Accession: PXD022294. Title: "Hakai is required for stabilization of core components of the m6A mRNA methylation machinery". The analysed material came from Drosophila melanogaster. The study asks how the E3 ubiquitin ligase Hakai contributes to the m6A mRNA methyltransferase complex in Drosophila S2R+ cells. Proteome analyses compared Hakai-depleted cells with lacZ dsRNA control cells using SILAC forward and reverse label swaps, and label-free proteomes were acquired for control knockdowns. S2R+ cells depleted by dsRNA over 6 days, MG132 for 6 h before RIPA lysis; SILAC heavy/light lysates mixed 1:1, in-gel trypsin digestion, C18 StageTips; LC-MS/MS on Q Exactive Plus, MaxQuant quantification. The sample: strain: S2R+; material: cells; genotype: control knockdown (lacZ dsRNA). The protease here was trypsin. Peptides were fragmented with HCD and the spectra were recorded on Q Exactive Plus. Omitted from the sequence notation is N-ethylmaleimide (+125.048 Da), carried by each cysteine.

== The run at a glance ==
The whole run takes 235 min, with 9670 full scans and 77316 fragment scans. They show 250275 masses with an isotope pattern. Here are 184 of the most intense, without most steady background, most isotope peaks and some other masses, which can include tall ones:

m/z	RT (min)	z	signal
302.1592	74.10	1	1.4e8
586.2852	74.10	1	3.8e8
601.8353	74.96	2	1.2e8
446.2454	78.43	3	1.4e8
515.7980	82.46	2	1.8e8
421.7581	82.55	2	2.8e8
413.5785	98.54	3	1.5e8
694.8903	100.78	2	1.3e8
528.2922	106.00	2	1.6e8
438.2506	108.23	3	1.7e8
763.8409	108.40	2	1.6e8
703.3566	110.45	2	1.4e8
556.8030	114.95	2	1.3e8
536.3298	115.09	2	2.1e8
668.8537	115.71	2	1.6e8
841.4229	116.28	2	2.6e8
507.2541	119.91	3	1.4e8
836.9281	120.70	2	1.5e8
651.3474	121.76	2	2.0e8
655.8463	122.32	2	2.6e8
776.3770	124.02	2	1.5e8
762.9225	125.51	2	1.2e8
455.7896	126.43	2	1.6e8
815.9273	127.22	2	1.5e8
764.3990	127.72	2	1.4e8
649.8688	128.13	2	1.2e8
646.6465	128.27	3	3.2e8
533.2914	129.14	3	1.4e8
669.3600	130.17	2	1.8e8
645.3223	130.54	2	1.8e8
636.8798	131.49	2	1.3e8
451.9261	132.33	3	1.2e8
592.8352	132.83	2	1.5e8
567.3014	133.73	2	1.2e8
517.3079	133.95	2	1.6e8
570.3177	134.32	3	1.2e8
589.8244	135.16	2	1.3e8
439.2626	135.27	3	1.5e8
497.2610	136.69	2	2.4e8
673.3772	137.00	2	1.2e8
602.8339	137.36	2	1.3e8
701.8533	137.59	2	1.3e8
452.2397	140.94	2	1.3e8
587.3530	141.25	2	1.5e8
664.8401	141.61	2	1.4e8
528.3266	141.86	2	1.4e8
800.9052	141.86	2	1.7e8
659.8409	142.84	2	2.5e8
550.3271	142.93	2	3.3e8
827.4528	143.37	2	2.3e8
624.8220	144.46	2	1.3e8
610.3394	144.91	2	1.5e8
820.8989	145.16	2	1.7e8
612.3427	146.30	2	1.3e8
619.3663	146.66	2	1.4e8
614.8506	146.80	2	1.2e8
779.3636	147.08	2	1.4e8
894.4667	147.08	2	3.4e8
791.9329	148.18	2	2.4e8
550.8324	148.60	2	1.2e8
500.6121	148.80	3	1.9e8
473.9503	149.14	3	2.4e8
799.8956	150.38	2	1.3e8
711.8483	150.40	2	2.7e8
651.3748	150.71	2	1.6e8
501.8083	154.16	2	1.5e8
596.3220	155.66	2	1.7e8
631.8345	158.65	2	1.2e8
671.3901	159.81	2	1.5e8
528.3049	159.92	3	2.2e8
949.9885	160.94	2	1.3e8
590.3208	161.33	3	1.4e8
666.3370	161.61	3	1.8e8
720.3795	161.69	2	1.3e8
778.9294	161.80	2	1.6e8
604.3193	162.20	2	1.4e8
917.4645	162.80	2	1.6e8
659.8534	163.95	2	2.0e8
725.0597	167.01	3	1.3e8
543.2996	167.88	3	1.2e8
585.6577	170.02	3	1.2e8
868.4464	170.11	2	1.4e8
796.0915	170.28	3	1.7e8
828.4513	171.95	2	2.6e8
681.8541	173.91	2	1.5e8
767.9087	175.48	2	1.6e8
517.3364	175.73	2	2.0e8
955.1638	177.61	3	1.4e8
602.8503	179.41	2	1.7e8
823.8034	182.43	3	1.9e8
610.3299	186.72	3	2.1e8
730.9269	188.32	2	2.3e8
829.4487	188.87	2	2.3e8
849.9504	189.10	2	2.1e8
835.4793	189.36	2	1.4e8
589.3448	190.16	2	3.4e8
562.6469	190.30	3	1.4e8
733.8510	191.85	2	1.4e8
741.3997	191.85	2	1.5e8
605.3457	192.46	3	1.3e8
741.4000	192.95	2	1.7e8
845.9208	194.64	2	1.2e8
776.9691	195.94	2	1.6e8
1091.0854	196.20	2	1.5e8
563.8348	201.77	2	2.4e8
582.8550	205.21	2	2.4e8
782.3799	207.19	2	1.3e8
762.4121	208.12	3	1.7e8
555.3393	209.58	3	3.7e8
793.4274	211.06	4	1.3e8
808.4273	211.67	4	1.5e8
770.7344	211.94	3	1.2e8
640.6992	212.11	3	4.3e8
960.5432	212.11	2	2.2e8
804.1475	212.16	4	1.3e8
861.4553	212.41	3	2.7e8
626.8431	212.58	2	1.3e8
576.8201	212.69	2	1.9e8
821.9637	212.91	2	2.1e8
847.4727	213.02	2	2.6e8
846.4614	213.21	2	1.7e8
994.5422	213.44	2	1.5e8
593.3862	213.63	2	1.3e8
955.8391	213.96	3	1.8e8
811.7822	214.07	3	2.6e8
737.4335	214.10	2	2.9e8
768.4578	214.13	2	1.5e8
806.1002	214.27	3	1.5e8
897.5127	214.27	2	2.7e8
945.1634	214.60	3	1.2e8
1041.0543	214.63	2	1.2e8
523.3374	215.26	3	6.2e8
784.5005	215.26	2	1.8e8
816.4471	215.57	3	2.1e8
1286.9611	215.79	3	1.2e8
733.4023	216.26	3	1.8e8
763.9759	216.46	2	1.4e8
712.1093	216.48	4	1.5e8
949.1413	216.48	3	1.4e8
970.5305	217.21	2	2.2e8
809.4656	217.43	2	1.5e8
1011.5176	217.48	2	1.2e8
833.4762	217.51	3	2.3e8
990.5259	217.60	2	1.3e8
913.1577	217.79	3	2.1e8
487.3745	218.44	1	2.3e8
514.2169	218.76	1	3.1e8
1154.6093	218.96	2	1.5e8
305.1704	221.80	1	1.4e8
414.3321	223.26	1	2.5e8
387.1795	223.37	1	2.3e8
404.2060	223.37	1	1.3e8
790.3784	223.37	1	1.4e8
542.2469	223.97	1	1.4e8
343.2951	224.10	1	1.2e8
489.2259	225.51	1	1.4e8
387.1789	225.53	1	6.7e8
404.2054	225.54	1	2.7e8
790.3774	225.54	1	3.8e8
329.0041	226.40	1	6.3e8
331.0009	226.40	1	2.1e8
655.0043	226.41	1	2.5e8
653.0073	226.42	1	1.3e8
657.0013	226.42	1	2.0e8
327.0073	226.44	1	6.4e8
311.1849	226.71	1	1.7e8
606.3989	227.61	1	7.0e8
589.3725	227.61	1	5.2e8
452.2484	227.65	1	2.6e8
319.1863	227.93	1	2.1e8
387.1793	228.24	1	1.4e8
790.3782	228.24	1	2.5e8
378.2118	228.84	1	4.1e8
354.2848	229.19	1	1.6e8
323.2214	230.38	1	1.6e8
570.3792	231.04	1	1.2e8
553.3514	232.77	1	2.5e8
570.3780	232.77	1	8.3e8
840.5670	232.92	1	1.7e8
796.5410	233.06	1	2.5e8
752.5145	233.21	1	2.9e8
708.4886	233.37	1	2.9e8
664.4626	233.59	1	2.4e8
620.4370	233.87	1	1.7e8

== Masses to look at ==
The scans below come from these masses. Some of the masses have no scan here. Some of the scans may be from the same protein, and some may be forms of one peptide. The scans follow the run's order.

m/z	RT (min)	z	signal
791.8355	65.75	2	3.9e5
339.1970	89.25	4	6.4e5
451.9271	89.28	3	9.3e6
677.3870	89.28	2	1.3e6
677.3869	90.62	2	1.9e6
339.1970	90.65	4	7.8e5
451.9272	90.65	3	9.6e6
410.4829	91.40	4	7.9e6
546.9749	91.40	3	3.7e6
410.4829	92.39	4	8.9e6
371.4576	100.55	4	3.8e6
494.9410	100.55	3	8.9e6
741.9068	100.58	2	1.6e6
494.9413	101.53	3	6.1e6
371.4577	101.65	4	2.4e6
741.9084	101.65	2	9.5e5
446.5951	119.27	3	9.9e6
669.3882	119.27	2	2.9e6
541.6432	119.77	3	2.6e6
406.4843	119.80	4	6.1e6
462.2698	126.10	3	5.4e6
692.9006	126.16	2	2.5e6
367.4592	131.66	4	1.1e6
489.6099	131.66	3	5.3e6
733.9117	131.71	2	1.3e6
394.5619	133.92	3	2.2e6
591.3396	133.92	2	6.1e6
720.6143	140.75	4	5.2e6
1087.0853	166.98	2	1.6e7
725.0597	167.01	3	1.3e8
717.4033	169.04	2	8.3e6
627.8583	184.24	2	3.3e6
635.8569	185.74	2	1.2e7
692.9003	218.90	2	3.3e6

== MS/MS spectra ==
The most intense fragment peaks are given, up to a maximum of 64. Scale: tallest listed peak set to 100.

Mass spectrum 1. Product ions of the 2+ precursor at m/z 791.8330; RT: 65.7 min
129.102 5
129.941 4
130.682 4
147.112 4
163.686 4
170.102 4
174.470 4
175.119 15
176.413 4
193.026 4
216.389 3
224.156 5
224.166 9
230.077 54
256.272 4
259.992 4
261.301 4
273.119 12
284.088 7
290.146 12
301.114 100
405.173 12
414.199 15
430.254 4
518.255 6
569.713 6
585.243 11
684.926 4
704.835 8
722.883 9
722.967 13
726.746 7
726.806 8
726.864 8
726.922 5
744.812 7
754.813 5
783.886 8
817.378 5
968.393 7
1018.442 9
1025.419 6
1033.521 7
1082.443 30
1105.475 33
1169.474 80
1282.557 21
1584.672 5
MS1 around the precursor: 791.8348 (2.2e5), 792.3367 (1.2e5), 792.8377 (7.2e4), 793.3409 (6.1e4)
What each peak is: 175.119: y1 +R | 290.146: y2 +D | 405.173: y3 +D | 518.255: y4 +L | 968.393: y8 | 1025.419: y9 +G | 1082.443: y10 +G | 1169.474: y11 +S | 585.243: y11++ | 1282.557: y12 +I | 230.077: b2 +ND | 301.114: b3 +A | 414.199: b4 +I | 1018.442: y10-CH4SO | 1105.475: y11-CH4SO | 284.088: b3-NH3 | 273.119: a3
Top candidate: NDAISGGSDM[Oxidation]TLDDR
Match probability: 0.99
From: Secretory 24CD, isoform C (Sec24CD, M9PC99)

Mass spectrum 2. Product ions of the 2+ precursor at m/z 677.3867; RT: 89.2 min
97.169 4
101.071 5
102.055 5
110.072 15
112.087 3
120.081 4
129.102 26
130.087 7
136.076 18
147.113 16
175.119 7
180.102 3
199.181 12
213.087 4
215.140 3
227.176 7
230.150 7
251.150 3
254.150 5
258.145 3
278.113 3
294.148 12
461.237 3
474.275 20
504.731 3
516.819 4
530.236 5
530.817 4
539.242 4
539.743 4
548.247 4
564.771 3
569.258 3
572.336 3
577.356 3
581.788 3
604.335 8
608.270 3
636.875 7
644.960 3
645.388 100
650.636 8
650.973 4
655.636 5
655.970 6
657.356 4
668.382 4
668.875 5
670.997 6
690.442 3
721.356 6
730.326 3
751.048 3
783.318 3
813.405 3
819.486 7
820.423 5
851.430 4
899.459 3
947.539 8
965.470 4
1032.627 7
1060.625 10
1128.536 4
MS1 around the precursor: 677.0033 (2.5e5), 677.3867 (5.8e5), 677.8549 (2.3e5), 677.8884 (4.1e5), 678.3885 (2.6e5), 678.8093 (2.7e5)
What each peak is: 147.113: y1 +K | 294.148: y2 +M[Oxidation] | 577.356: b5 | 690.442: b6 +L | 819.486: b7 +E | 947.539: b8 +Q | 474.275: b8++ | 1060.625: b9 +I | 530.817: b9++ | 604.335: b10++ +M[Oxidation] | 129.102: y1-H2O | 130.087: y1-NH3 | 230.150: y2-CH4SO | 1032.627: a9 | 645.388: precursor-CH4SO++ | 668.382: precursor-H2O++ | 668.875: precursor-NH3++ | 101.071: Q immonium | 102.055: E immonium | 110.072: H immonium | 112.087: R-NH3 immonium
Top candidate: RIHGILEQIM[Oxidation]K
Match probability: 0.98
From: Secretory 24CD, isoform C (Sec24CD, M9PC99)

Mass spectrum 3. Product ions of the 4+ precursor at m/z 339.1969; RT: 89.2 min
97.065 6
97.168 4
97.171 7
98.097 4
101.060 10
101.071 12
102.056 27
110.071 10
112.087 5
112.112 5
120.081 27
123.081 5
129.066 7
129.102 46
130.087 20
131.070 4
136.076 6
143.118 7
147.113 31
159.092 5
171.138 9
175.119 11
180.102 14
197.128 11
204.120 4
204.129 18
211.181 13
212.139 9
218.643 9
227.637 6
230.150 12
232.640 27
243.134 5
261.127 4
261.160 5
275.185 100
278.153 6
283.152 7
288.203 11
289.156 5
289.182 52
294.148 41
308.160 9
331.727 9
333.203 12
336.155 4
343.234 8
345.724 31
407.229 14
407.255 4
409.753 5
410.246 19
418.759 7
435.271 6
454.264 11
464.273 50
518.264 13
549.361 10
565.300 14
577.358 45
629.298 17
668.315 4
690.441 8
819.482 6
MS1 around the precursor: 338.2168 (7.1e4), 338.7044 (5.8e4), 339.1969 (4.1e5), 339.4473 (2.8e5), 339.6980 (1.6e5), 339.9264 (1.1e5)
Same neutral mass as scan 2, in a different charge state and at about the same time. The peaks in common include that scan's b5, b6, b7, y1 and y2.
What each peak is: 147.113: y1 +K | 294.148: y2 +M[Oxidation] | 407.229: y3 +I | 204.120: y3++ | 407.255: b3 +RIH | 204.129: b3++ | 464.273: b4 +G | 232.640: b4++ | 577.358: b5 +I | 289.182: b5++ | 690.441: b6 +L | 345.724: b6++ | 819.482: b7 +E | 410.246: b7++ | 129.102: y1-H2O | 130.087: y1-NH3 | 230.150: y2-CH4SO | 343.234: y3-CH4SO | 518.264: y4-NH3 | 549.361: a5 | 243.134: int. LE | 261.127: int. IM[Oxidation] | 101.071: Q immonium | 102.056: E immonium | 110.071: H immonium | 112.087: R-NH3 immonium
Top candidate: RIHGILEQIM[Oxidation]K
Match probability: 0.99
From: Secretory 24CD, isoform C (Sec24CD, M9PC99)

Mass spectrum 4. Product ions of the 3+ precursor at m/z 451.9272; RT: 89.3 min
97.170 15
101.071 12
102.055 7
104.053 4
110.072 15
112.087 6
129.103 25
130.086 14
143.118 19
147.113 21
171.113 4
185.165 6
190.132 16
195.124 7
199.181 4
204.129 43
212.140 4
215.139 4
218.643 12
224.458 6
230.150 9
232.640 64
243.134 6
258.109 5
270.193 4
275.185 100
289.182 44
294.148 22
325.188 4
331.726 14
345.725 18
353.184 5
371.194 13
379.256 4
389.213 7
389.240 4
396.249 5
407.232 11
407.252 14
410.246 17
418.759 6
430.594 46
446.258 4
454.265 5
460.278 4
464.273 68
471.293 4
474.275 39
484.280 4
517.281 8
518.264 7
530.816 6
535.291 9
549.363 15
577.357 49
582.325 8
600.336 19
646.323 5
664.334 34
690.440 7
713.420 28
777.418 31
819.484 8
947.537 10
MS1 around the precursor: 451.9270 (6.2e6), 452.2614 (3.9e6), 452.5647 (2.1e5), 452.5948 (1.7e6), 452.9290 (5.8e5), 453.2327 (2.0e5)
The same neutral mass as scan 2, at another charge and at about the same time. The peaks in common include that scan's b5, b6, b7, b8, b8++, b9++, y1 and y2.
What each peak is: 147.113: y1 +K | 294.148: y2 +M[Oxidation] | 407.232: y3 +I | 535.291: y4 +Q | 664.334: y5 +E | 777.418: y6 +L | 389.213: y6++ | 270.193: b2 +RI | 407.252: b3 +H | 204.129: b3++ | 464.273: b4 +G | 232.640: b4++ | 577.357: b5 +I | 289.182: b5++ | 690.440: b6 +L | 345.725: b6++ | 819.484: b7 +E | 410.246: b7++ | 947.537: b8 +Q | 474.275: b8++ | 530.816: b9++ +I | 129.103: y1-H2O | 130.086: y1-NH3 | 230.150: y2-CH4SO | 471.293: y4-CH4SO | 517.281: y4-H2O | 518.264: y4-NH3 | 600.336: y5-CH4SO | 646.323: y5-H2O | 713.420: y6-CH4SO | 389.240: b3-H2O | 195.124: b3-H2O++ | 379.256: a3 | 549.363: a5 | 430.594: precursor-CH4SO+++ | 143.118: int. GI-CO | 171.113: int. GI | 215.139: int. LE-CO | 243.134: int. LE | 258.109: int. EQ | 353.184: int. LEQ-H2O | 371.194: int. LEQ | 484.280: int. ILEQ | 101.071: Q immonium | 102.055: E immonium | 104.053: M immonium | 110.072: H immonium | 112.087: R-NH3 immonium
Top candidate: RIHGILEQIM[Oxidation]K
Match probability: 0.99
From: Secretory 24CD, isoform C (Sec24CD, M9PC99)

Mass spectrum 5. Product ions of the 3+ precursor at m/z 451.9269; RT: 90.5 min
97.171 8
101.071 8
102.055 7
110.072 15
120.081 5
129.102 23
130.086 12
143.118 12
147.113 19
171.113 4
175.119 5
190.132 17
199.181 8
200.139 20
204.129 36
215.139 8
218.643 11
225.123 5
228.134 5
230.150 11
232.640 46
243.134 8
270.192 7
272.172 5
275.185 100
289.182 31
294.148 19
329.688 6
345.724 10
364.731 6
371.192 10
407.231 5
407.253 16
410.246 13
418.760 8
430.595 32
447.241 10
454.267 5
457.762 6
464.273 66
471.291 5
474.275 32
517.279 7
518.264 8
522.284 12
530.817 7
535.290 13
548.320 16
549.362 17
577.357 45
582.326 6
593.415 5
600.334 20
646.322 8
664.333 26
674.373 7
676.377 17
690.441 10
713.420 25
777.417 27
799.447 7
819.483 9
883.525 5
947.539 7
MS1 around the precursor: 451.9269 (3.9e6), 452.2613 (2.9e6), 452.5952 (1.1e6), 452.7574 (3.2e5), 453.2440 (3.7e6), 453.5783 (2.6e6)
Same neutral mass as scan 2, at another charge. Shared peaks include that scan's b5, b6, b7, b8, b8++, b9++, y1 and y2.
What each peak is: 147.113: y1 +K | 294.148: y2 +M[Oxidation] | 407.231: y3 +I | 535.290: y4 +Q | 664.333: y5 +E | 777.417: y6 +L | 270.192: b2 +RI | 407.253: b3 +H | 204.129: b3++ | 464.273: b4 +G | 232.640: b4++ | 577.357: b5 +I | 289.182: b5++ | 690.441: b6 +L | 345.724: b6++ | 819.483: b7 +E | 410.246: b7++ | 947.539: b8 +Q | 474.275: b8++ | 530.817: b9++ +I | 129.102: y1-H2O | 130.086: y1-NH3 | 230.150: y2-CH4SO | 471.291: y4-CH4SO | 517.279: y4-H2O | 518.264: y4-NH3 | 600.334: y5-CH4SO | 646.322: y5-H2O | 713.420: y6-CH4SO | 883.525: y8-CH4SO | 549.362: a5 | 430.595: precursor-CH4SO+++ | 143.118: int. GI-CO | 171.113: int. GI | 215.139: int. LE-CO | 225.123: int. LE-H2O | 243.134: int. LE | 371.192: int. LEQ | 101.071: Q immonium | 102.055: E immonium | 110.072: H immonium
Top candidate: RIHGILEQIM[Oxidation]K
Match probability: 0.99
From: Secretory 24CD, isoform C (Sec24CD, M9PC99)

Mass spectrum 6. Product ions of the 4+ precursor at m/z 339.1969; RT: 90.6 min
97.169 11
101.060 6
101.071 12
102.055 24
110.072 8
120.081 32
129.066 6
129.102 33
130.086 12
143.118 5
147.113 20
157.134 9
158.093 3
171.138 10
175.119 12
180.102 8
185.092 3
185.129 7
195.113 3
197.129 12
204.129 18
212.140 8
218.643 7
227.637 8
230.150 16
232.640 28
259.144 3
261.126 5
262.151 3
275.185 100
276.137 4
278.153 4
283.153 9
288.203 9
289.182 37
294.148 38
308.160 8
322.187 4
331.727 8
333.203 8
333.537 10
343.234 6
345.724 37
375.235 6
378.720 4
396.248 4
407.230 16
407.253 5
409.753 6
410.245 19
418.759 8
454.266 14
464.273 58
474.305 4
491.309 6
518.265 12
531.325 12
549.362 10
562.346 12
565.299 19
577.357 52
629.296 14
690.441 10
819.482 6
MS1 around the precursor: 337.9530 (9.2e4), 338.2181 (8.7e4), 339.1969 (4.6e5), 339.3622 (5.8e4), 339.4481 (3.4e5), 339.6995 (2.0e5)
Same precursor as scan 3. The peaks in common include that scan's b5++, b6, b6++, b7, b7++, y1, y2 and y3.
What each peak is: 147.113: y1 +K | 294.148: y2 +M[Oxidation] | 407.230: y3 +I | 407.253: b3 +RIH | 204.129: b3++ | 464.273: b4 +G | 232.640: b4++ | 577.357: b5 +I | 289.182: b5++ | 690.441: b6 +L | 345.724: b6++ | 819.482: b7 +E | 410.245: b7++ | 129.102: y1-H2O | 130.086: y1-NH3 | 230.150: y2-CH4SO | 276.137: y2-H2O | 343.234: y3-CH4SO | 518.265: y4-NH3 | 549.362: a5 | 261.126: int. IM[Oxidation] | 101.071: Q immonium | 102.055: E immonium | 110.072: H immonium
Top candidate: RIHGILEQIM[Oxidation]K
Match probability: 0.99
From: Secretory 24CD, isoform C (Sec24CD, M9PC99)

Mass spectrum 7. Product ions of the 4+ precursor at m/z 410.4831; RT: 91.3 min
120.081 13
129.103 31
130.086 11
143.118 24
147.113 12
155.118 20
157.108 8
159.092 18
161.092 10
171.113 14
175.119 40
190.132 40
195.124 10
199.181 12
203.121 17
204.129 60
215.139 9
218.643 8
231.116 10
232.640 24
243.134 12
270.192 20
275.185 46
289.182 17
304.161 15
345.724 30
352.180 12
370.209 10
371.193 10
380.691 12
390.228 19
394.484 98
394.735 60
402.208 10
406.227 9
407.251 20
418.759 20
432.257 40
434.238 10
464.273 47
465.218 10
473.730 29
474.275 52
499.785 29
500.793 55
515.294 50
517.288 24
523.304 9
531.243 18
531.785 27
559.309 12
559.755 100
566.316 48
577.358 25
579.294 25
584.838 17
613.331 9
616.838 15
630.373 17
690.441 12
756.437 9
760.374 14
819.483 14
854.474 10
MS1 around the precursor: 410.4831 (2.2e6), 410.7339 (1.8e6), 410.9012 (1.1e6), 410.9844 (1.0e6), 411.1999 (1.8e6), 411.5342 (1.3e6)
Relative to scan 4, this peptide measures about 285.14 Da heavier. Shared peaks include that scan's b4, b4++, b5, b5++, b6, b6++, b7 and b8++. Shifted by that mass, divided by the ion's charge: that scan's y1 to 432.257 (y3 here), y2 to 579.294 (y4 here), y6++ to 531.785 (y8++ here).
What each peak is: 175.119: y1 +R | 304.161: y2 +E | 432.257: y3 +K | 579.294: y4 +M[Oxidation] | 531.785: y8++ | 616.838: y10++ +GI | 270.192: b2 +RI | 407.251: b3 +H | 204.129: b3++ | 464.273: b4 +G | 232.640: b4++ | 577.358: b5 +I | 289.182: b5++ | 690.441: b6 +L | 345.724: b6++ | 819.483: b7 +E | 474.275: b8++ +Q | 157.108: y1-H2O | 515.294: y4-CH4SO | 756.437: y6-CH4SO | 402.208: y6-NH3++ | 499.785: y8-CH4SO++ | 584.838: y10-CH4SO++ | 390.228: b3-NH3 | 195.124: b3-H2O++ | 394.484: precursor-CH4SO++++ | 406.227: precursor-NH3++++ | 371.193: int. LEQ | 394.735: precursor-CH4SO++++ M+1
Top candidate: RIHGILEQIM[Oxidation]KER
Match probability: 0.99
From: Secretory 24CD, isoform C (Sec24CD, M9PC99)

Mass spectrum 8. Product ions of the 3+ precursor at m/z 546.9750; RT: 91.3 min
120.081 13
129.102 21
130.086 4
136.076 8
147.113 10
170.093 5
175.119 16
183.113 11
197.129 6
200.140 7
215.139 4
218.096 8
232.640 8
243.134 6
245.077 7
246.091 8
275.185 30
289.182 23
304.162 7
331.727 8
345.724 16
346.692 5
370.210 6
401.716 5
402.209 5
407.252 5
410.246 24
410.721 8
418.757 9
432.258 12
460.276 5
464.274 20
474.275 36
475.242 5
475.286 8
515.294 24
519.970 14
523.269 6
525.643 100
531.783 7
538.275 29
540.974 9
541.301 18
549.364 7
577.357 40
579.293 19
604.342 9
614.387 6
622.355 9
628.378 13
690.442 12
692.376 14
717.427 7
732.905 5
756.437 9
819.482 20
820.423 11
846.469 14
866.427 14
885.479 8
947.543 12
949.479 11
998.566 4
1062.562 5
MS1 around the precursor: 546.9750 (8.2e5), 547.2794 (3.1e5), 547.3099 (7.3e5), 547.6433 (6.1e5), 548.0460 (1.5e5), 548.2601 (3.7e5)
Same neutral mass as scan 7, in a different charge state and at about the same time. Shared peaks include that scan's b6++, b7, b8++, y1, y2, y3, y4 and y8++.
What each peak is: 175.119: y1 +R | 304.162: y2 +E | 432.258: y3 +K | 579.293: y4 +M[Oxidation] | 692.376: y5 +I | 346.692: y5++ | 410.721: y6++ +Q | 949.479: y7 +E | 475.242: y7++ | 1062.562: y8 +L | 531.783: y8++ | 407.252: b3 +RIH | 464.274: b4 +G | 232.640: b4++ | 577.357: b5 +I | 289.182: b5++ | 690.442: b6 +L | 345.724: b6++ | 819.482: b7 +E | 410.246: b7++ | 947.543: b8 +Q | 474.275: b8++ | 732.905: b12++ | 515.294: y4-CH4SO | 628.378: y5-CH4SO | 756.437: y6-CH4SO | 401.716: y6-H2O++ | 402.209: y6-NH3++ | 885.479: y7-CH4SO | 998.566: y8-CH4SO | 523.269: y8-NH3++ | 549.364: a5 | 525.643: precursor-CH4SO+++ | 540.974: precursor-H2O+++ | 541.301: precursor-NH3+++ | 215.139: int. LE-CO | 243.134: int. LE
Top candidate: RIHGILEQIM[Oxidation]KER
Match probability: 0.99
From: Secretory 24CD, isoform C (Sec24CD, M9PC99)

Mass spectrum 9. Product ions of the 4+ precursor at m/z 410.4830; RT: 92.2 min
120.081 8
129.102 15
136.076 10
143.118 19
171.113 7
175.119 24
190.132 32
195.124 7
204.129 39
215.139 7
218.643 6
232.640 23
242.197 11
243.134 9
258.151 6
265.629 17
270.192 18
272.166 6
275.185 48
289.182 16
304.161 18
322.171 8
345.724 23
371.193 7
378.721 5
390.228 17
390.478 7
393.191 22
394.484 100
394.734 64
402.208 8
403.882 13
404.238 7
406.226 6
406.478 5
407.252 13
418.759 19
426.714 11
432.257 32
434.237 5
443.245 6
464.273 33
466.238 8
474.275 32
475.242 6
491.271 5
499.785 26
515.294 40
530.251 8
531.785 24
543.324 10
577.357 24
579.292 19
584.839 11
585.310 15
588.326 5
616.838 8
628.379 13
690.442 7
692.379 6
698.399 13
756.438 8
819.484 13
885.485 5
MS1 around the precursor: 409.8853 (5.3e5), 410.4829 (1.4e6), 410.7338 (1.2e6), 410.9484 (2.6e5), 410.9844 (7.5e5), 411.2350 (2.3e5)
Same neutral mass as scan 8, at another charge. Shared peaks include that scan's b8++, y1, y2, y3, y4, y5, y7++ and y8++.
What each peak is: 175.119: y1 +R | 304.161: y2 +E | 432.257: y3 +K | 579.292: y4 +M[Oxidation] | 692.379: y5 +I | 475.242: y7++ +EQ | 531.785: y8++ +L | 588.326: y9++ +I | 616.838: y10++ +G | 270.192: b2 +RI | 407.252: b3 +H | 204.129: b3++ | 464.273: b4 +G | 232.640: b4++ | 577.357: b5 +I | 289.182: b5++ | 690.442: b6 +L | 345.724: b6++ | 819.484: b7 +E | 474.275: b8++ +Q | 515.294: y4-CH4SO | 628.379: y5-CH4SO | 756.438: y6-CH4SO | 402.208: y6-NH3++ | 885.485: y7-CH4SO | 443.245: y7-CH4SO++ | 466.238: y7-H2O++ | 499.785: y8-CH4SO++ | 584.839: y10-CH4SO++ | 390.228: b3-NH3 | 195.124: b3-H2O++ | 242.197: a2 | 394.484: precursor-CH4SO++++ | 406.226: precursor-NH3++++ | 143.118: int. GI-CO | 171.113: int. GI | 215.139: int. LE-CO | 243.134: int. LE | 371.193: int. LEQ | 394.734: precursor-CH4SO++++ M+1 | 406.478: precursor-NH3++++ M+1
Top candidate: RIHGILEQIM[Oxidation]KER
Match probability: 0.99
From: Secretory 24CD, isoform C (Sec24CD, M9PC99)

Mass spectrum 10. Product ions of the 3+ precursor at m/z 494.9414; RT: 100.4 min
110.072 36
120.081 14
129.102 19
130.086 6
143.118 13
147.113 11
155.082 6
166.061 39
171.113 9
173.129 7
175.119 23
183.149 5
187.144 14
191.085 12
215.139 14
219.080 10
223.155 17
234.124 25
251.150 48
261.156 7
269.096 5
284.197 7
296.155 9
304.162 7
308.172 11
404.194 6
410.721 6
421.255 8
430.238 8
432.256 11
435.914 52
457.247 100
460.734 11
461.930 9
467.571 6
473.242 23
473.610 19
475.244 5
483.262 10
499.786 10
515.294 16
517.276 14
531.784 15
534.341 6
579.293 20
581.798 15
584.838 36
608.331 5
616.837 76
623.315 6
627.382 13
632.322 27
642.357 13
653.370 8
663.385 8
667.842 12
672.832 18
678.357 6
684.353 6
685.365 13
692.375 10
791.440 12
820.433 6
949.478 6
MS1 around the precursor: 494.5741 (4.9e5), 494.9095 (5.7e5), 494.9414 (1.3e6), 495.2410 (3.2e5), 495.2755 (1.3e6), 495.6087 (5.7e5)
Against scan 9, the neutral mass is about 156.10 Da lighter. The peaks in common include scan 9's y1, y2, y3, y4, y5, y7++, y8++ and y10++. Moved by the same mass: scan 9's b3 to 251.150 (b2 here), b4 to 308.172 (b3 here), b5 to 421.255 (b4 here), b6 to 534.341 (b5 here), b7 to 663.385 (b6 here).
What each peak is: 175.119: y1 +R | 304.162: y2 +E | 432.256: y3 +K | 579.293: y4 +M[Oxidation] | 692.375: y5 +I | 820.433: y6 +Q | 410.721: y6++ | 949.478: y7 +E | 475.244: y7++ | 531.784: y8++ +L | 616.837: y10++ +GI | 685.365: y11++ +H | 457.247: y11+++ | 251.150: b2 +IH | 308.172: b3 +G | 421.255: b4 +I | 534.341: b5 +L | 663.385: b6 +E | 791.440: b7 +Q | 515.294: y4-CH4SO | 499.786: y8-CH4SO++ | 584.838: y10-CH4SO++ | 653.370: y11-CH4SO++ | 517.276: b9-H2O++ | 223.155: a2 | 473.610: precursor-CH4SO+++ | 284.197: int. GIL | 110.072: H immonium
Top candidate: IHGILEQIM[Oxidation]KER
Match probability: 0.99
From: Secretory 24CD, isoform C (Sec24CD, M9PC99)

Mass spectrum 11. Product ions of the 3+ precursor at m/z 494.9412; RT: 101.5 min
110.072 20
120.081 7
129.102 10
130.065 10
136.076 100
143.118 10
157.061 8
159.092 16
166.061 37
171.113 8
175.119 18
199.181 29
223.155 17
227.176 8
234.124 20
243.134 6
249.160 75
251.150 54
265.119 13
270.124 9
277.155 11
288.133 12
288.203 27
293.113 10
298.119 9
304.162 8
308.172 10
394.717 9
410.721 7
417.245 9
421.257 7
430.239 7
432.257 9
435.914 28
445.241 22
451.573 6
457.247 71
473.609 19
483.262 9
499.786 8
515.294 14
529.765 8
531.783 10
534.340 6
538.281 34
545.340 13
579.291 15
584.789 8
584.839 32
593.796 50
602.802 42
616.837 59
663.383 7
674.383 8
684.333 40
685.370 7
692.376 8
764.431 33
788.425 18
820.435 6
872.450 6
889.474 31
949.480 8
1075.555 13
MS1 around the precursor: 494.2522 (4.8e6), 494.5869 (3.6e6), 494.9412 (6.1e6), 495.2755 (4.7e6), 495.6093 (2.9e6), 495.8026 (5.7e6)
Same precursor as scan 10. The peaks in common include that scan's y5, y6, y6++, y7, y8++, y10++, y11++ and y11+++.
What each peak is: 175.119: y1 +R | 304.162: y2 +E | 432.257: y3 +K | 579.291: y4 +M[Oxidation] | 692.376: y5 +I | 820.435: y6 +Q | 410.721: y6++ | 949.480: y7 +E | 531.783: y8++ +L | 616.837: y10++ +GI | 685.370: y11++ +H | 457.247: y11+++ | 251.150: b2 +IH | 308.172: b3 +G | 421.257: b4 +I | 534.340: b5 +L | 663.383: b6 +E | 515.294: y4-CH4SO | 499.786: y8-CH4SO++ | 584.839: y10-CH4SO++ | 223.155: a2 | 473.609: precursor-CH4SO+++ | 110.072: H immonium
Top candidate: IHGILEQIM[Oxidation]KER
Match probability: 0.99
From: Secretory 24CD, isoform C (Sec24CD, M9PC99)

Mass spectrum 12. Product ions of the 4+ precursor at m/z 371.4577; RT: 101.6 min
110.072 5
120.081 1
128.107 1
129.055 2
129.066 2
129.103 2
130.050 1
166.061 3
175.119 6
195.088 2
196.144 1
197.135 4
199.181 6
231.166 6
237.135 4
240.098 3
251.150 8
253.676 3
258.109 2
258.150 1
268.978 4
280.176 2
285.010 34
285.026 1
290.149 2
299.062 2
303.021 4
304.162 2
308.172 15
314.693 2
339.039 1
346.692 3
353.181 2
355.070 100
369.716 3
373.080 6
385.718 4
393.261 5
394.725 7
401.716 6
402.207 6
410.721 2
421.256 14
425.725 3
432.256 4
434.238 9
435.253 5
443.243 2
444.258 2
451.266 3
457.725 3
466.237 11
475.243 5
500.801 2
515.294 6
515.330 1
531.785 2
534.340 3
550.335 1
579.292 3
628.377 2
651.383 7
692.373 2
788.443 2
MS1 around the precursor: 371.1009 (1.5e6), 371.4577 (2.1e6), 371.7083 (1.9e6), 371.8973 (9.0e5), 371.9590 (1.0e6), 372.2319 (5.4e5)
Same neutral mass as scan 11, in a different charge state and at about the same time. Shared peaks include that scan's b5, y1, y2, y3, y4, y5, y6++ and y8++.
What each peak is: 175.119: y1 +R | 304.162: y2 +E | 432.256: y3 +K | 579.292: y4 +M[Oxidation] | 290.149: y4++ | 692.373: y5 +I | 346.692: y5++ | 410.721: y6++ +Q | 475.243: y7++ +E | 531.785: y8++ +L | 251.150: b2 +IH | 308.172: b3 +G | 421.256: b4 +I | 534.340: b5 +L | 515.294: y4-CH4SO | 258.150: y4-CH4SO++ | 628.377: y5-CH4SO | 314.693: y5-CH4SO++ | 401.716: y6-H2O++ | 402.207: y6-NH3++ | 443.243: y7-CH4SO++ | 466.237: y7-H2O++ | 280.176: a3 | 393.261: a4 | 110.072: H immonium
Top candidate: IHGILEQIM[Oxidation]KER
Match probability: 0.99
From: Secretory 24CD, isoform C (Sec24CD, M9PC99)
Apparently also in the isolation window: LIVHTVYIR (3+, m/z 371.90): 451.266: y3 | 550.335: y4 | 651.383: y5 | 788.443: y6

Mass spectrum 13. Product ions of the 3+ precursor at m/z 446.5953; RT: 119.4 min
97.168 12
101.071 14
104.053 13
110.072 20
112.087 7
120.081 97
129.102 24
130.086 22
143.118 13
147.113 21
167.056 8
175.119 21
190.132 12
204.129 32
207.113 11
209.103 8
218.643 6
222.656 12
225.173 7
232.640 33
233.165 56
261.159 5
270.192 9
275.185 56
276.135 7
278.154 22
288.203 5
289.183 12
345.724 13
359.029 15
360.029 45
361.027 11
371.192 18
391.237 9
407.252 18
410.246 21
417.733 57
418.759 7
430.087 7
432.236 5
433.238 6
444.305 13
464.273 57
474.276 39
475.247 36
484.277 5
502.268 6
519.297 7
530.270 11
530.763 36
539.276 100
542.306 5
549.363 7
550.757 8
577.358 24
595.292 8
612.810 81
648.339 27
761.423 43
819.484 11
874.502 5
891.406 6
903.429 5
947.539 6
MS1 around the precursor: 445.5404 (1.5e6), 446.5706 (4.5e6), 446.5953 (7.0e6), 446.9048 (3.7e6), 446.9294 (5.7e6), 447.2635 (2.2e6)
Compared with scan 3, this peptide measures about 15.99 Da lighter. The peaks in common include scan 3's b4, b4++, b5, b5++, b6++, b7, b7++ and y1. Moved by the same mass: scan 3's y2 to 278.154, y3 to 391.237.
What each peak is: 147.113: y1 +K | 278.154: y2 +M | 391.237: y3 +I | 519.297: y4 +Q | 648.339: y5 +E | 761.423: y6 +L | 874.502: y7 +I | 270.192: b2 +RI | 407.252: b3 +H | 204.129: b3++ | 464.273: b4 +G | 232.640: b4++ | 577.358: b5 +I | 289.183: b5++ | 345.724: b6++ +L | 819.484: b7 +E | 410.246: b7++ | 947.539: b8 +Q | 474.276: b8++ | 129.102: y1-H2O | 130.086: y1-NH3 | 502.268: y4-NH3 | 549.363: a5 | 371.192: int. LEQ | 484.277: int. ILEQ | 101.071: Q immonium | 104.053: M immonium | 110.072: H immonium | 112.087: R-NH3 immonium
Top candidate: RIHGILEQIMK
Match probability: 0.99
From: Secretory 24CD, isoform C (Sec24CD, M9PC99)

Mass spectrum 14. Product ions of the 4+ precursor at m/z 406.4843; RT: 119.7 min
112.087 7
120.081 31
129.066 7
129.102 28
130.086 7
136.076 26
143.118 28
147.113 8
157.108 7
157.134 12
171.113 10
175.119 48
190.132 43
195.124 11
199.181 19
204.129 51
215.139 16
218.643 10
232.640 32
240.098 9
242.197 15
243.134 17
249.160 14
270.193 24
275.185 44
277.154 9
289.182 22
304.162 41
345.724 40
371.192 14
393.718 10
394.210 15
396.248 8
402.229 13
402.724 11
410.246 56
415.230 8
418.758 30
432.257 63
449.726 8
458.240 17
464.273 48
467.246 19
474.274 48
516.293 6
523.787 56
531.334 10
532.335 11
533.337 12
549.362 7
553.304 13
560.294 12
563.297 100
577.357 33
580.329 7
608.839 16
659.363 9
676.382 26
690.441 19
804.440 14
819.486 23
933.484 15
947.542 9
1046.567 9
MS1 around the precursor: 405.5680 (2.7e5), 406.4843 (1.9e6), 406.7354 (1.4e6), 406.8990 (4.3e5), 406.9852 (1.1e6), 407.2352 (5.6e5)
Relative to scan 9, this peptide measures about 15.99 Da lighter. Shared peaks include that scan's b5++, b6, b6++, b7, b8++, y1, y2 and y3. Moved by the same mass, divided by the ion's charge: that scan's y4 to 563.297, y5 to 676.382, y7++ to 467.246, y8++ to 523.787, y9++ to 580.329.
What each peak is: 175.119: y1 +R | 304.162: y2 +E | 432.257: y3 +K | 563.297: y4 +M | 676.382: y5 +I | 804.440: y6 +Q | 402.724: y6++ | 933.484: y7 +E | 467.246: y7++ | 1046.567: y8 +L | 523.787: y8++ | 580.329: y9++ +I | 608.839: y10++ +G | 270.193: b2 +RI | 204.129: b3++ +H | 464.273: b4 +G | 232.640: b4++ | 577.357: b5 +I | 289.182: b5++ | 690.441: b6 +L | 345.724: b6++ | 819.486: b7 +E | 410.246: b7++ | 947.542: b8 +Q | 474.274: b8++ | 157.108: y1-H2O | 415.230: y3-NH3 | 393.718: y6-H2O++ | 394.210: y6-NH3++ | 458.240: y7-H2O++ | 195.124: b3-H2O++ | 242.197: a2 | 549.362: a5 | 402.229: precursor-NH3++++ | 143.118: int. GI-CO | 171.113: int. GI | 215.139: int. LE-CO | 243.134: int. LE | 371.192: int. LEQ | 112.087: R-NH3 immonium
Top candidate: RIHGILEQIMKER
Match probability: 0.99
From: Secretory 24CD, isoform C (Sec24CD, M9PC99)

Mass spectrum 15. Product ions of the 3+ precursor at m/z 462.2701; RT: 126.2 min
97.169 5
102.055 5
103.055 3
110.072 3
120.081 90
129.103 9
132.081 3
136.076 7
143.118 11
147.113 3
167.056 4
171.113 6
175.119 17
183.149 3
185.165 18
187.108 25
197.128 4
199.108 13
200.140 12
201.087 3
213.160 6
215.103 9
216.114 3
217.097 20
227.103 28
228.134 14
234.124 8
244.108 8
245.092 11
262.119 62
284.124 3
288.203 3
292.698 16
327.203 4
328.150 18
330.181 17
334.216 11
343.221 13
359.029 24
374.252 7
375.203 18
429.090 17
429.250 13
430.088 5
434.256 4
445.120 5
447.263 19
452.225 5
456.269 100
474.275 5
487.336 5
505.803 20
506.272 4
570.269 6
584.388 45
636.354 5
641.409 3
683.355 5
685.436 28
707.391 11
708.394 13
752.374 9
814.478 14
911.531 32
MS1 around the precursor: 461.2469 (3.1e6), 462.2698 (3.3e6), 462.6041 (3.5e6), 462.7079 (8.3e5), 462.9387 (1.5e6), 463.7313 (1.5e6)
What each peak is: 175.119: y1 +R | 374.252: y3 +AK | 487.336: y4 +L | 584.388: y5 +P | 292.698: y5++ | 685.436: y6 +T | 343.221: y6++ | 814.478: y7 +E | 911.531: y8 +P | 456.269: y8++ | 505.803: y9++ +V | 262.119: b2 +FN | 375.203: b3 +I | 474.275: b4 +V | 334.216: y6-H2O++ | 447.263: y8-H2O++ | 244.108: b2-H2O | 245.092: b2-NH3 | 234.124: a2 | 171.113: int. TP-CO | 185.165: int. IV-CO | 197.128: int. VP | 199.108: int. TP | 200.140: int. AK | 213.160: int. IV | 227.103: int. PE | 228.134: int. NI | 327.203: int. NIV | 328.150: int. PET | 102.055: E immonium | 120.081: F immonium
Top candidate: FNIVPETPLAKR
Match probability: 0.99
From: Secretory 24CD, isoform C (Sec24CD, M9PC99)

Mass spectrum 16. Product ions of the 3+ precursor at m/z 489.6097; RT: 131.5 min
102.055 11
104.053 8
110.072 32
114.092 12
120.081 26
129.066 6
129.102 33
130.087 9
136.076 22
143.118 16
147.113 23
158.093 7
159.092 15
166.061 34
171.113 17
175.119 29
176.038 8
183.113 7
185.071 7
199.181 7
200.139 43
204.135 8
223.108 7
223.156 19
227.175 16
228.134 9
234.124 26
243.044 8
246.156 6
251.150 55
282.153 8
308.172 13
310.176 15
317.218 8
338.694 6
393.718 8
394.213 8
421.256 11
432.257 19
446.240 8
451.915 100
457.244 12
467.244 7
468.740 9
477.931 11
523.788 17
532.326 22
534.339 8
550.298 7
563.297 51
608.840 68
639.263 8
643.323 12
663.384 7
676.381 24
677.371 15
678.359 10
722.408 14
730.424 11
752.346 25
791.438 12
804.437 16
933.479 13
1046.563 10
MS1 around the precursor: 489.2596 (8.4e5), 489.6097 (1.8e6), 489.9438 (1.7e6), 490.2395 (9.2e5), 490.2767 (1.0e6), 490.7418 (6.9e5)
Relative to scan 12, this peptide measures about 15.99 Da lighter. Shared peaks include scan 12's b2, b3, b4, b5, y1 and y3. Moved by the same mass, divided by the ion's charge: that scan's y4 to 563.297, y4++ to 282.153, y5 to 676.381, y5++ to 338.694, y7++ to 467.244.
What each peak is: 175.119: y1 +R | 432.257: y3 +KE | 563.297: y4 +M | 282.153: y4++ | 676.381: y5 +I | 338.694: y5++ | 804.437: y6 +Q | 933.479: y7 +E | 467.244: y7++ | 1046.563: y8 +L | 523.788: y8++ | 608.840: y10++ +GI | 677.371: y11++ +H | 451.915: y11+++ | 251.150: b2 +IH | 308.172: b3 +G | 421.256: b4 +I | 534.339: b5 +L | 663.384: b6 +E | 791.438: b7 +Q | 158.093: y1-NH3 | 393.718: y6-H2O++ | 394.213: y6-NH3++ | 223.156: a2 | 143.118: int. GI-CO | 171.113: int. GI | 199.181: int. IL-CO | 227.175: int. IL | 102.055: E immonium | 104.053: M immonium | 110.072: H immonium
Top candidate: IHGILEQIMKER
Match probability: 0.99
From: Secretory 24CD, isoform C (Sec24CD, M9PC99)

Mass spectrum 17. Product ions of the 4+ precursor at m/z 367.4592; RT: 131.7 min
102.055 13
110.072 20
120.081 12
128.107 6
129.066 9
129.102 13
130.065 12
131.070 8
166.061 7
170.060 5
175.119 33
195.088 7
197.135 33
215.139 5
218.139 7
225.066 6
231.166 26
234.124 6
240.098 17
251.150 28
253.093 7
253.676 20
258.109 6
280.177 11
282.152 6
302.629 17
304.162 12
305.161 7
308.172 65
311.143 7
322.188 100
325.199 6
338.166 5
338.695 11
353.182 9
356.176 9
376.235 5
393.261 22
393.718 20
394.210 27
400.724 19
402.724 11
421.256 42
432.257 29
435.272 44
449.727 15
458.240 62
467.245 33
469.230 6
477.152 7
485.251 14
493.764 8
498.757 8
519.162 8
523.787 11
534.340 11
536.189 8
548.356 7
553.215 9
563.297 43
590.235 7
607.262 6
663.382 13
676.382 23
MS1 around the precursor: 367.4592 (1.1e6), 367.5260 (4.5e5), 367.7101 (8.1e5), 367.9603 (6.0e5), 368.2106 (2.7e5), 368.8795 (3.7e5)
Same neutral mass as scan 16, at another charge and at about the same time. The peaks in common include that scan's y1, y3, y4, y4++, y5, y5++, y7++ and y8++.
What each peak is: 175.119: y1 +R | 304.162: y2 +E | 432.257: y3 +K | 563.297: y4 +M | 282.152: y4++ | 676.382: y5 +I | 338.695: y5++ | 402.724: y6++ +Q | 467.245: y7++ +E | 523.787: y8++ +L | 251.150: b2 +IH | 308.172: b3 +G | 421.256: b4 +I | 534.340: b5 +L | 663.382: b6 +E | 393.718: y6-H2O++ | 394.210: y6-NH3++ | 458.240: y7-H2O++ | 280.177: a3 | 393.261: a4 | 195.088: int. HG | 240.098: int. EQ-H2O | 258.109: int. EQ | 102.055: E immonium | 110.072: H immonium
Top candidate: IHGILEQIMKER
Match probability: 0.99
From: Secretory 24CD, isoform C (Sec24CD, M9PC99)

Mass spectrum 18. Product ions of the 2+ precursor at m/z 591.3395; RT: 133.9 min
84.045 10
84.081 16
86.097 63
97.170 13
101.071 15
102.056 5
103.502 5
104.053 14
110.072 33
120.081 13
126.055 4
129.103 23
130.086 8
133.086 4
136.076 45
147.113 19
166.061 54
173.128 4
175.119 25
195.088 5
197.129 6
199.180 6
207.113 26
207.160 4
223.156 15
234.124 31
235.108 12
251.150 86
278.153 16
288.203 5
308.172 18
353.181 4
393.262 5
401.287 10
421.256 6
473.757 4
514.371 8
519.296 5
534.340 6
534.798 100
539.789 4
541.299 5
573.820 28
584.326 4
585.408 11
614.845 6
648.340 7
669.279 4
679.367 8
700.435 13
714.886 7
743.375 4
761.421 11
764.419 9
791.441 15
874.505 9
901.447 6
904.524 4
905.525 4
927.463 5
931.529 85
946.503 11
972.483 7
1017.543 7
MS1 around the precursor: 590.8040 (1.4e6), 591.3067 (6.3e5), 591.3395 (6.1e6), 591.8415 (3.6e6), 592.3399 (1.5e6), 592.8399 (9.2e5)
Compared with scan 13, the neutral mass is about 156.10 Da lighter. Shared peaks include scan 13's y1, y2, y4, y5, y6 and y7. Shifted by that mass: that scan's b3 to 251.150 (b2 here), b4 to 308.172 (b3 here), b5 to 421.256 (b4 here), b8 to 791.441 (b7 here).
What each peak is: 147.113: y1 +K | 278.153: y2 +M | 519.296: y4 +QI | 648.340: y5 +E | 761.421: y6 +L | 874.505: y7 +I | 931.529: y8 +G | 534.798: y9++ +H | 251.150: b2 +IH | 308.172: b3 +G | 421.256: b4 +I | 534.340: b5 +L | 791.441: b7 +EQ | 904.524: b8 +I | 129.103: y1-H2O | 130.086: y1-NH3 | 223.156: a2 | 393.262: a4 | 195.088: int. HG | 84.045: E-H2O immonium | 84.081: K-NH3 immonium | 86.097: L/I immonium | 101.071: Q immonium | 102.056: E immonium | 104.053: M immonium | 110.072: H immonium | 905.525: b8 M+1
Top candidate: IHGILEQIMK
Match probability: 0.99
From: Secretory 24CD, isoform C (Sec24CD, M9PC99)

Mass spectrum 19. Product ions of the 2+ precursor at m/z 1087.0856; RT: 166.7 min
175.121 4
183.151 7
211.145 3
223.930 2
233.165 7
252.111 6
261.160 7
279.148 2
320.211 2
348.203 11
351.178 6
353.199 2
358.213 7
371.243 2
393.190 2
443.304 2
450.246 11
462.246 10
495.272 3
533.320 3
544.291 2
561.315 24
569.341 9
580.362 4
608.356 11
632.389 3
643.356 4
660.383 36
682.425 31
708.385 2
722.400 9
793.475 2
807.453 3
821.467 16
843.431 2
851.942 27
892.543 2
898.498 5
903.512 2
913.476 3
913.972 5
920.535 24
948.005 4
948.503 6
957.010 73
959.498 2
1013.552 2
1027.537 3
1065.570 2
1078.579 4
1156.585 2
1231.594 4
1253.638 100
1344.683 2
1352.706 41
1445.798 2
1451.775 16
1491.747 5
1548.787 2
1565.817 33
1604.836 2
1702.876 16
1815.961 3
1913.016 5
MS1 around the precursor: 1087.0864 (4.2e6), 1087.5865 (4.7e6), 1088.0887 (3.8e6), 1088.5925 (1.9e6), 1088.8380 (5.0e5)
What each peak is: 175.121: y1 +R | 371.243: y3 +PV | 569.341: y5 +PT | 682.425: y6 +L | 898.498: y8 +TD | 1027.537: y9 +E | 1156.585: y10 +E | 1253.638: y11 +P | 1352.706: y12 +V | 1451.775: y13 +V | 1565.817: y14 +N | 1702.876: y15 +H | 851.942: y15++ | 1815.961: y16 +I | 1913.016: y17 +P | 957.010: y17++ | 1013.552: y18++ +I | 261.160: b2 +FI | 358.213: b3 +P | 608.356: b5 +IH | 722.400: b6 +N | 821.467: b7 +V | 920.535: b8 +V | 1491.747: b13 | 1604.836: b14 +L | 1548.787: y14-NH3 | 843.431: y15-NH3++ | 948.005: y17-H2O++ | 948.503: y17-NH3++ | 903.512: b8-NH3 | 233.165: a2 | 580.362: a5 | 793.475: a7 | 892.543: a8 | 1078.579: precursor-NH3++ | 183.151: int. IP-CO | 211.145: int. IP | 252.111: int. HN | 348.203: int. PIH | 351.178: int. HNV | 450.246: int. HNVV | 462.246: int. PIHN | 561.315: int. PIHNV | 660.383: int. PIHNVV
Top candidate: FIPIHNVVPEETDLPTPVR
Match probability: 0.99
From: Secretory 24CD, isoform C (Sec24CD, M9PC99)

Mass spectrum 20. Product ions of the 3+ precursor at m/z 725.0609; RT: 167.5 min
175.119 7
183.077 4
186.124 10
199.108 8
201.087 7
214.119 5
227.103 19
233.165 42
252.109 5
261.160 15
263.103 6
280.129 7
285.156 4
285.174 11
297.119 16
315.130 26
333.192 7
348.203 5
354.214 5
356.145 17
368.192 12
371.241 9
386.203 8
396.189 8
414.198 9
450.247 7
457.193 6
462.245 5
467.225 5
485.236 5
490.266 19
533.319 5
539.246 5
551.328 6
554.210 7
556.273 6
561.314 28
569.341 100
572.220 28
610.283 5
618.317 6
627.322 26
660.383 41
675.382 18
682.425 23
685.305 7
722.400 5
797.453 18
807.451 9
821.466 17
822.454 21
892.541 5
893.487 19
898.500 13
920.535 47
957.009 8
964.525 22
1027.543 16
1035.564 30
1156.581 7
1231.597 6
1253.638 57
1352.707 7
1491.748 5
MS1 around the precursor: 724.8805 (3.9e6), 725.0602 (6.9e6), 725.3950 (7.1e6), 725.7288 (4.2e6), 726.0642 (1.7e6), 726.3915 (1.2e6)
The same neutral mass as scan 19, at another charge. The peaks in common include scan 19's y5, y6, y8, y9, y10, y11, y12 and y17++.
What each peak is: 175.119: y1 +R | 371.241: y3 +PV | 186.124: y3++ | 569.341: y5 +PT | 285.174: y5++ | 682.425: y6 +L | 797.453: y7 +D | 898.500: y8 +T | 1027.543: y9 +E | 1156.581: y10 +E | 1253.638: y11 +P | 627.322: y11++ | 1352.707: y12 +V | 957.009: y17++ | 261.160: b2 +FI | 722.400: b6 | 821.466: b7 +V | 920.535: b8 +V | 1491.748: b13 | 354.214: y3-NH3 | 551.328: y5-H2O | 618.317: y11-H2O++ | 233.165: a2 | 892.541: a8 | 199.108: int. PT | 214.119: int. NV | 227.103: int. PE | 252.109: int. HN | 348.203: int. PIH | 356.145: int. PEE | 450.247: int. HNVV | 457.193: int. PEET | 462.245: int. PIHN | 561.314: int. PIHNV | 572.220: int. PEETD | 660.383: int. PIHNVV | 685.305: int. PEETDL
Top candidate: FIPIHNVVPEETDLPTPVR
Match probability: 0.99
From: Secretory 24CD, isoform C (Sec24CD, M9PC99)

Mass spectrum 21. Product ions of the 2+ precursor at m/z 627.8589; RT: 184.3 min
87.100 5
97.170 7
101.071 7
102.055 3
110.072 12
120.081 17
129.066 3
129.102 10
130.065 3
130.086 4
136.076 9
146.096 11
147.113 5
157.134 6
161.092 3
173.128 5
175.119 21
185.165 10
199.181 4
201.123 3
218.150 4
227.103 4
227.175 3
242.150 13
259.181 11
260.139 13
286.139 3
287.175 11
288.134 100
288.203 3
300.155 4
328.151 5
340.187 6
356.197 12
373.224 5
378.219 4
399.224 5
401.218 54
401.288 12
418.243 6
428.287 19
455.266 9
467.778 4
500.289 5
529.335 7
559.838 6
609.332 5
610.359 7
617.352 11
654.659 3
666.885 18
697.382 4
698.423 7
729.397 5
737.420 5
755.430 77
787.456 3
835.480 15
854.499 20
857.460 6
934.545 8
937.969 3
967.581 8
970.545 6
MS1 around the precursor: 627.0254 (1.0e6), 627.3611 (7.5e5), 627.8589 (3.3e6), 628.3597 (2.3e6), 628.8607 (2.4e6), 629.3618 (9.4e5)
What each peak is: 147.113: y1 +K | 218.150: y2 +A | 428.287: y4 +PL | 529.335: y5 +T | 755.430: y7 +PE | 378.219: y7++ | 854.499: y8 +V | 967.581: y9 +I | 288.134: b2 +[Delta:H(2)C(2)]-FN | 401.218: b3 +I | 500.289: b4 +V | 129.102: y1-H2O | 130.086: y1-NH3 | 201.123: y2-NH3 | 737.420: y7-H2O | 146.096: a1 | 260.139: a2 | 373.224: a3 | 227.103: int. PE | 328.151: int. PET | 102.055: E immonium | 120.081: F immonium
Top candidate: [Delta:H(2)C(2)]-FNIVPETPLAK
Match probability: 0.90
From: Secretory 24CD, isoform C (Sec24CD, M9PC99)

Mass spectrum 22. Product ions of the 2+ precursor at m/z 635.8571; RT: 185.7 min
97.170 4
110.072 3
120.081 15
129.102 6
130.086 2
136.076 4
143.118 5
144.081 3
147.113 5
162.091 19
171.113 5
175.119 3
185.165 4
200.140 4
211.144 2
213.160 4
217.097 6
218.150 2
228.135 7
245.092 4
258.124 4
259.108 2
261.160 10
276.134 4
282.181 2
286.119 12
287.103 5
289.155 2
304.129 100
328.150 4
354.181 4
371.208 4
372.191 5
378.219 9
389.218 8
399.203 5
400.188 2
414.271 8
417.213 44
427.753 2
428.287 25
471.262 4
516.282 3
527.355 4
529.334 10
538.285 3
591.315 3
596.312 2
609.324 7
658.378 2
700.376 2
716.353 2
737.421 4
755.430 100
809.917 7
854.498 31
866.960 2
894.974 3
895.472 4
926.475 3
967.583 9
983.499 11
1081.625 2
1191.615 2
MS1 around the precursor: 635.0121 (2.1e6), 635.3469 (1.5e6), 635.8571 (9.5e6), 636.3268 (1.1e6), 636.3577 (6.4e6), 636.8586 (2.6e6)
Against scan 21, the neutral mass is about 16.00 Da heavier. The peaks in common include that scan's y1, y2, y4, y5, y7, y7++, y8 and y9. Shifted by that mass: that scan's b2 to 304.129, b3 to 417.213, b4 to 516.282.
What each peak is: 147.113: y1 +K | 218.150: y2 +A | 428.287: y4 +PL | 529.334: y5 +T | 658.378: y6 +E | 755.430: y7 +P | 378.219: y7++ | 854.498: y8 +V | 427.753: y8++ | 967.583: y9 +I | 1081.625: y10 +N | 304.129: b2 +[Acetyl]-FN | 417.213: b3 +I | 516.282: b4 +V | 129.102: y1-H2O | 130.086: y1-NH3 | 200.140: y2-H2O | 737.421: y7-H2O | 286.119: b2-H2O | 287.103: b2-NH3 | 399.203: b3-H2O | 400.188: b3-NH3 | 596.312: b5-NH3 | 162.091: a1 | 276.134: a2 | 389.218: a3 | 185.165: int. IV-CO | 211.144: int. PL | 213.160: int. IV | 228.135: int. NI | 282.181: int. PLA | 328.150: int. PET | 538.285: int. PETPL | 609.324: int. PETPLA | 120.081: F immonium
Top candidate: [Acetyl]-FNIVPETPLAK
Match probability: 0.70
Runners-up: something unlisted - 0.30
From: Secretory 24CD, isoform C (Sec24CD, M9PC99), if the peptide is right

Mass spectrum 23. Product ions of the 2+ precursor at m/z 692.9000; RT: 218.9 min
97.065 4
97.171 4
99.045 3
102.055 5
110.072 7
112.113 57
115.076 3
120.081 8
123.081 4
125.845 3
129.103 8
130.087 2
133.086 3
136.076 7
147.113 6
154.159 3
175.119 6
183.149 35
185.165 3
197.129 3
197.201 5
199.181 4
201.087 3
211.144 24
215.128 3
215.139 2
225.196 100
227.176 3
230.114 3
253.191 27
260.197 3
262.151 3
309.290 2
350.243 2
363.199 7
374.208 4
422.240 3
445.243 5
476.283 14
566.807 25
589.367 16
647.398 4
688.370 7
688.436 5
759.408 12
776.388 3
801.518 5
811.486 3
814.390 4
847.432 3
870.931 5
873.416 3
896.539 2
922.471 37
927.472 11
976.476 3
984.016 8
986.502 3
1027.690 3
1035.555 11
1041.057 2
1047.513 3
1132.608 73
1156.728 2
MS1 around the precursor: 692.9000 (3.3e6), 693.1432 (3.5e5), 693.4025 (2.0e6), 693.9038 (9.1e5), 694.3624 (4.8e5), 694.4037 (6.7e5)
What each peak is: 147.113: y1 +K | 260.197: y2 +L | 688.370: y5 +SCL | 759.408: y6 +A | 922.471: y7 +Y | 1035.555: y8 +L | 1132.608: y9 +P | 566.807: y9++ | 253.191: b2 +[Delta:H(2)C(2)]-LL | 350.243: b3 +P | 129.103: y1-H2O | 130.087: y1-NH3 | 112.113: a1 | 225.196: a2 | 183.149: int. LP-CO | 199.181: int. LL-CO | 211.144: int. LP | 227.176: int. LL | 374.208: int. PLY | 445.243: int. PLYA | 136.076: Y immonium
Top candidate: [Delta:H(2)C(2)]-LLPLYASCLLK
Match probability: 0.85
Runners-up: something unlisted - 0.15
From: Secretory 24CD, isoform C (Sec24CD, M9PC99)

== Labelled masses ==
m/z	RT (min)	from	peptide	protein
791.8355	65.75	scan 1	NDAISGGSDM[Oxidation]TLDDR	Sec24CD
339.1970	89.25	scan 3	RIHGILEQIM[Oxidation]K	Sec24CD
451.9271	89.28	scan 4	RIHGILEQIM[Oxidation]K	Sec24CD
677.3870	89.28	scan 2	RIHGILEQIM[Oxidation]K	Sec24CD
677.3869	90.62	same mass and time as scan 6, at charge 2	RIHGILEQIM[Oxidation]K	Sec24CD
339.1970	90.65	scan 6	RIHGILEQIM[Oxidation]K	Sec24CD
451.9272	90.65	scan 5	RIHGILEQIM[Oxidation]K	Sec24CD
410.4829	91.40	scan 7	RIHGILEQIM[Oxidation]KER	Sec24CD
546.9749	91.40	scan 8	RIHGILEQIM[Oxidation]KER	Sec24CD
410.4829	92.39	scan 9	RIHGILEQIM[Oxidation]KER	Sec24CD
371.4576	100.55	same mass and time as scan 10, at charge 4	IHGILEQIM[Oxidation]KER	Sec24CD
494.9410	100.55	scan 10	IHGILEQIM[Oxidation]KER	Sec24CD
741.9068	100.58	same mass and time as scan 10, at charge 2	IHGILEQIM[Oxidation]KER	Sec24CD
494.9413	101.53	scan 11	IHGILEQIM[Oxidation]KER	Sec24CD
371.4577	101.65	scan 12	IHGILEQIM[Oxidation]KER	Sec24CD
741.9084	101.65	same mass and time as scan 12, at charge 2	IHGILEQIM[Oxidation]KER	Sec24CD
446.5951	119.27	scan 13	RIHGILEQIMK	Sec24CD
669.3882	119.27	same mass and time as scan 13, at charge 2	RIHGILEQIMK	Sec24CD
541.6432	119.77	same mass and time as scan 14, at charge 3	RIHGILEQIMKER	Sec24CD
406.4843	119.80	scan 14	RIHGILEQIMKER	Sec24CD
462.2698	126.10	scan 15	FNIVPETPLAKR	Sec24CD
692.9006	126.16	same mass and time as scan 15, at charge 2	FNIVPETPLAKR	Sec24CD
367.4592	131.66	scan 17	IHGILEQIMKER	Sec24CD
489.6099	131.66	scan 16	IHGILEQIMKER	Sec24CD
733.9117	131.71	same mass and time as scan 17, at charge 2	IHGILEQIMKER	Sec24CD
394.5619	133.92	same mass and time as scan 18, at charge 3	IHGILEQIMK	Sec24CD
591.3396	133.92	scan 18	IHGILEQIMK	Sec24CD
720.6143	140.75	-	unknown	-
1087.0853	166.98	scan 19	FIPIHNVVPEETDLPTPVR	Sec24CD
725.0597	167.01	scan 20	FIPIHNVVPEETDLPTPVR	Sec24CD
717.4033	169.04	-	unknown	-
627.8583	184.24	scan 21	[Delta:H(2)C(2)]-FNIVPETPLAK	Sec24CD
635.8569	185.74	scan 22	[Acetyl]-FNIVPETPLAK (uncertain)	Sec24CD, if the peptide is right
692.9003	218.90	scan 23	[Delta:H(2)C(2)]-LLPLYASCLLK	Sec24CD

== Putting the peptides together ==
- Scans 1, 2, 3, 4, 5, 6, 7, 8, 9, 10, 11, 12, 13, 14, 15, 16, 17, 18, 19, 20, 21 and 23: 9 peptides of Secretory 24CD, isoform C (Sec24CD, M9PC99). These scans cover residues 1003-1028, 1051-1069 and 1119-1142 of its 1231 residues. Scan 22 may belong here too.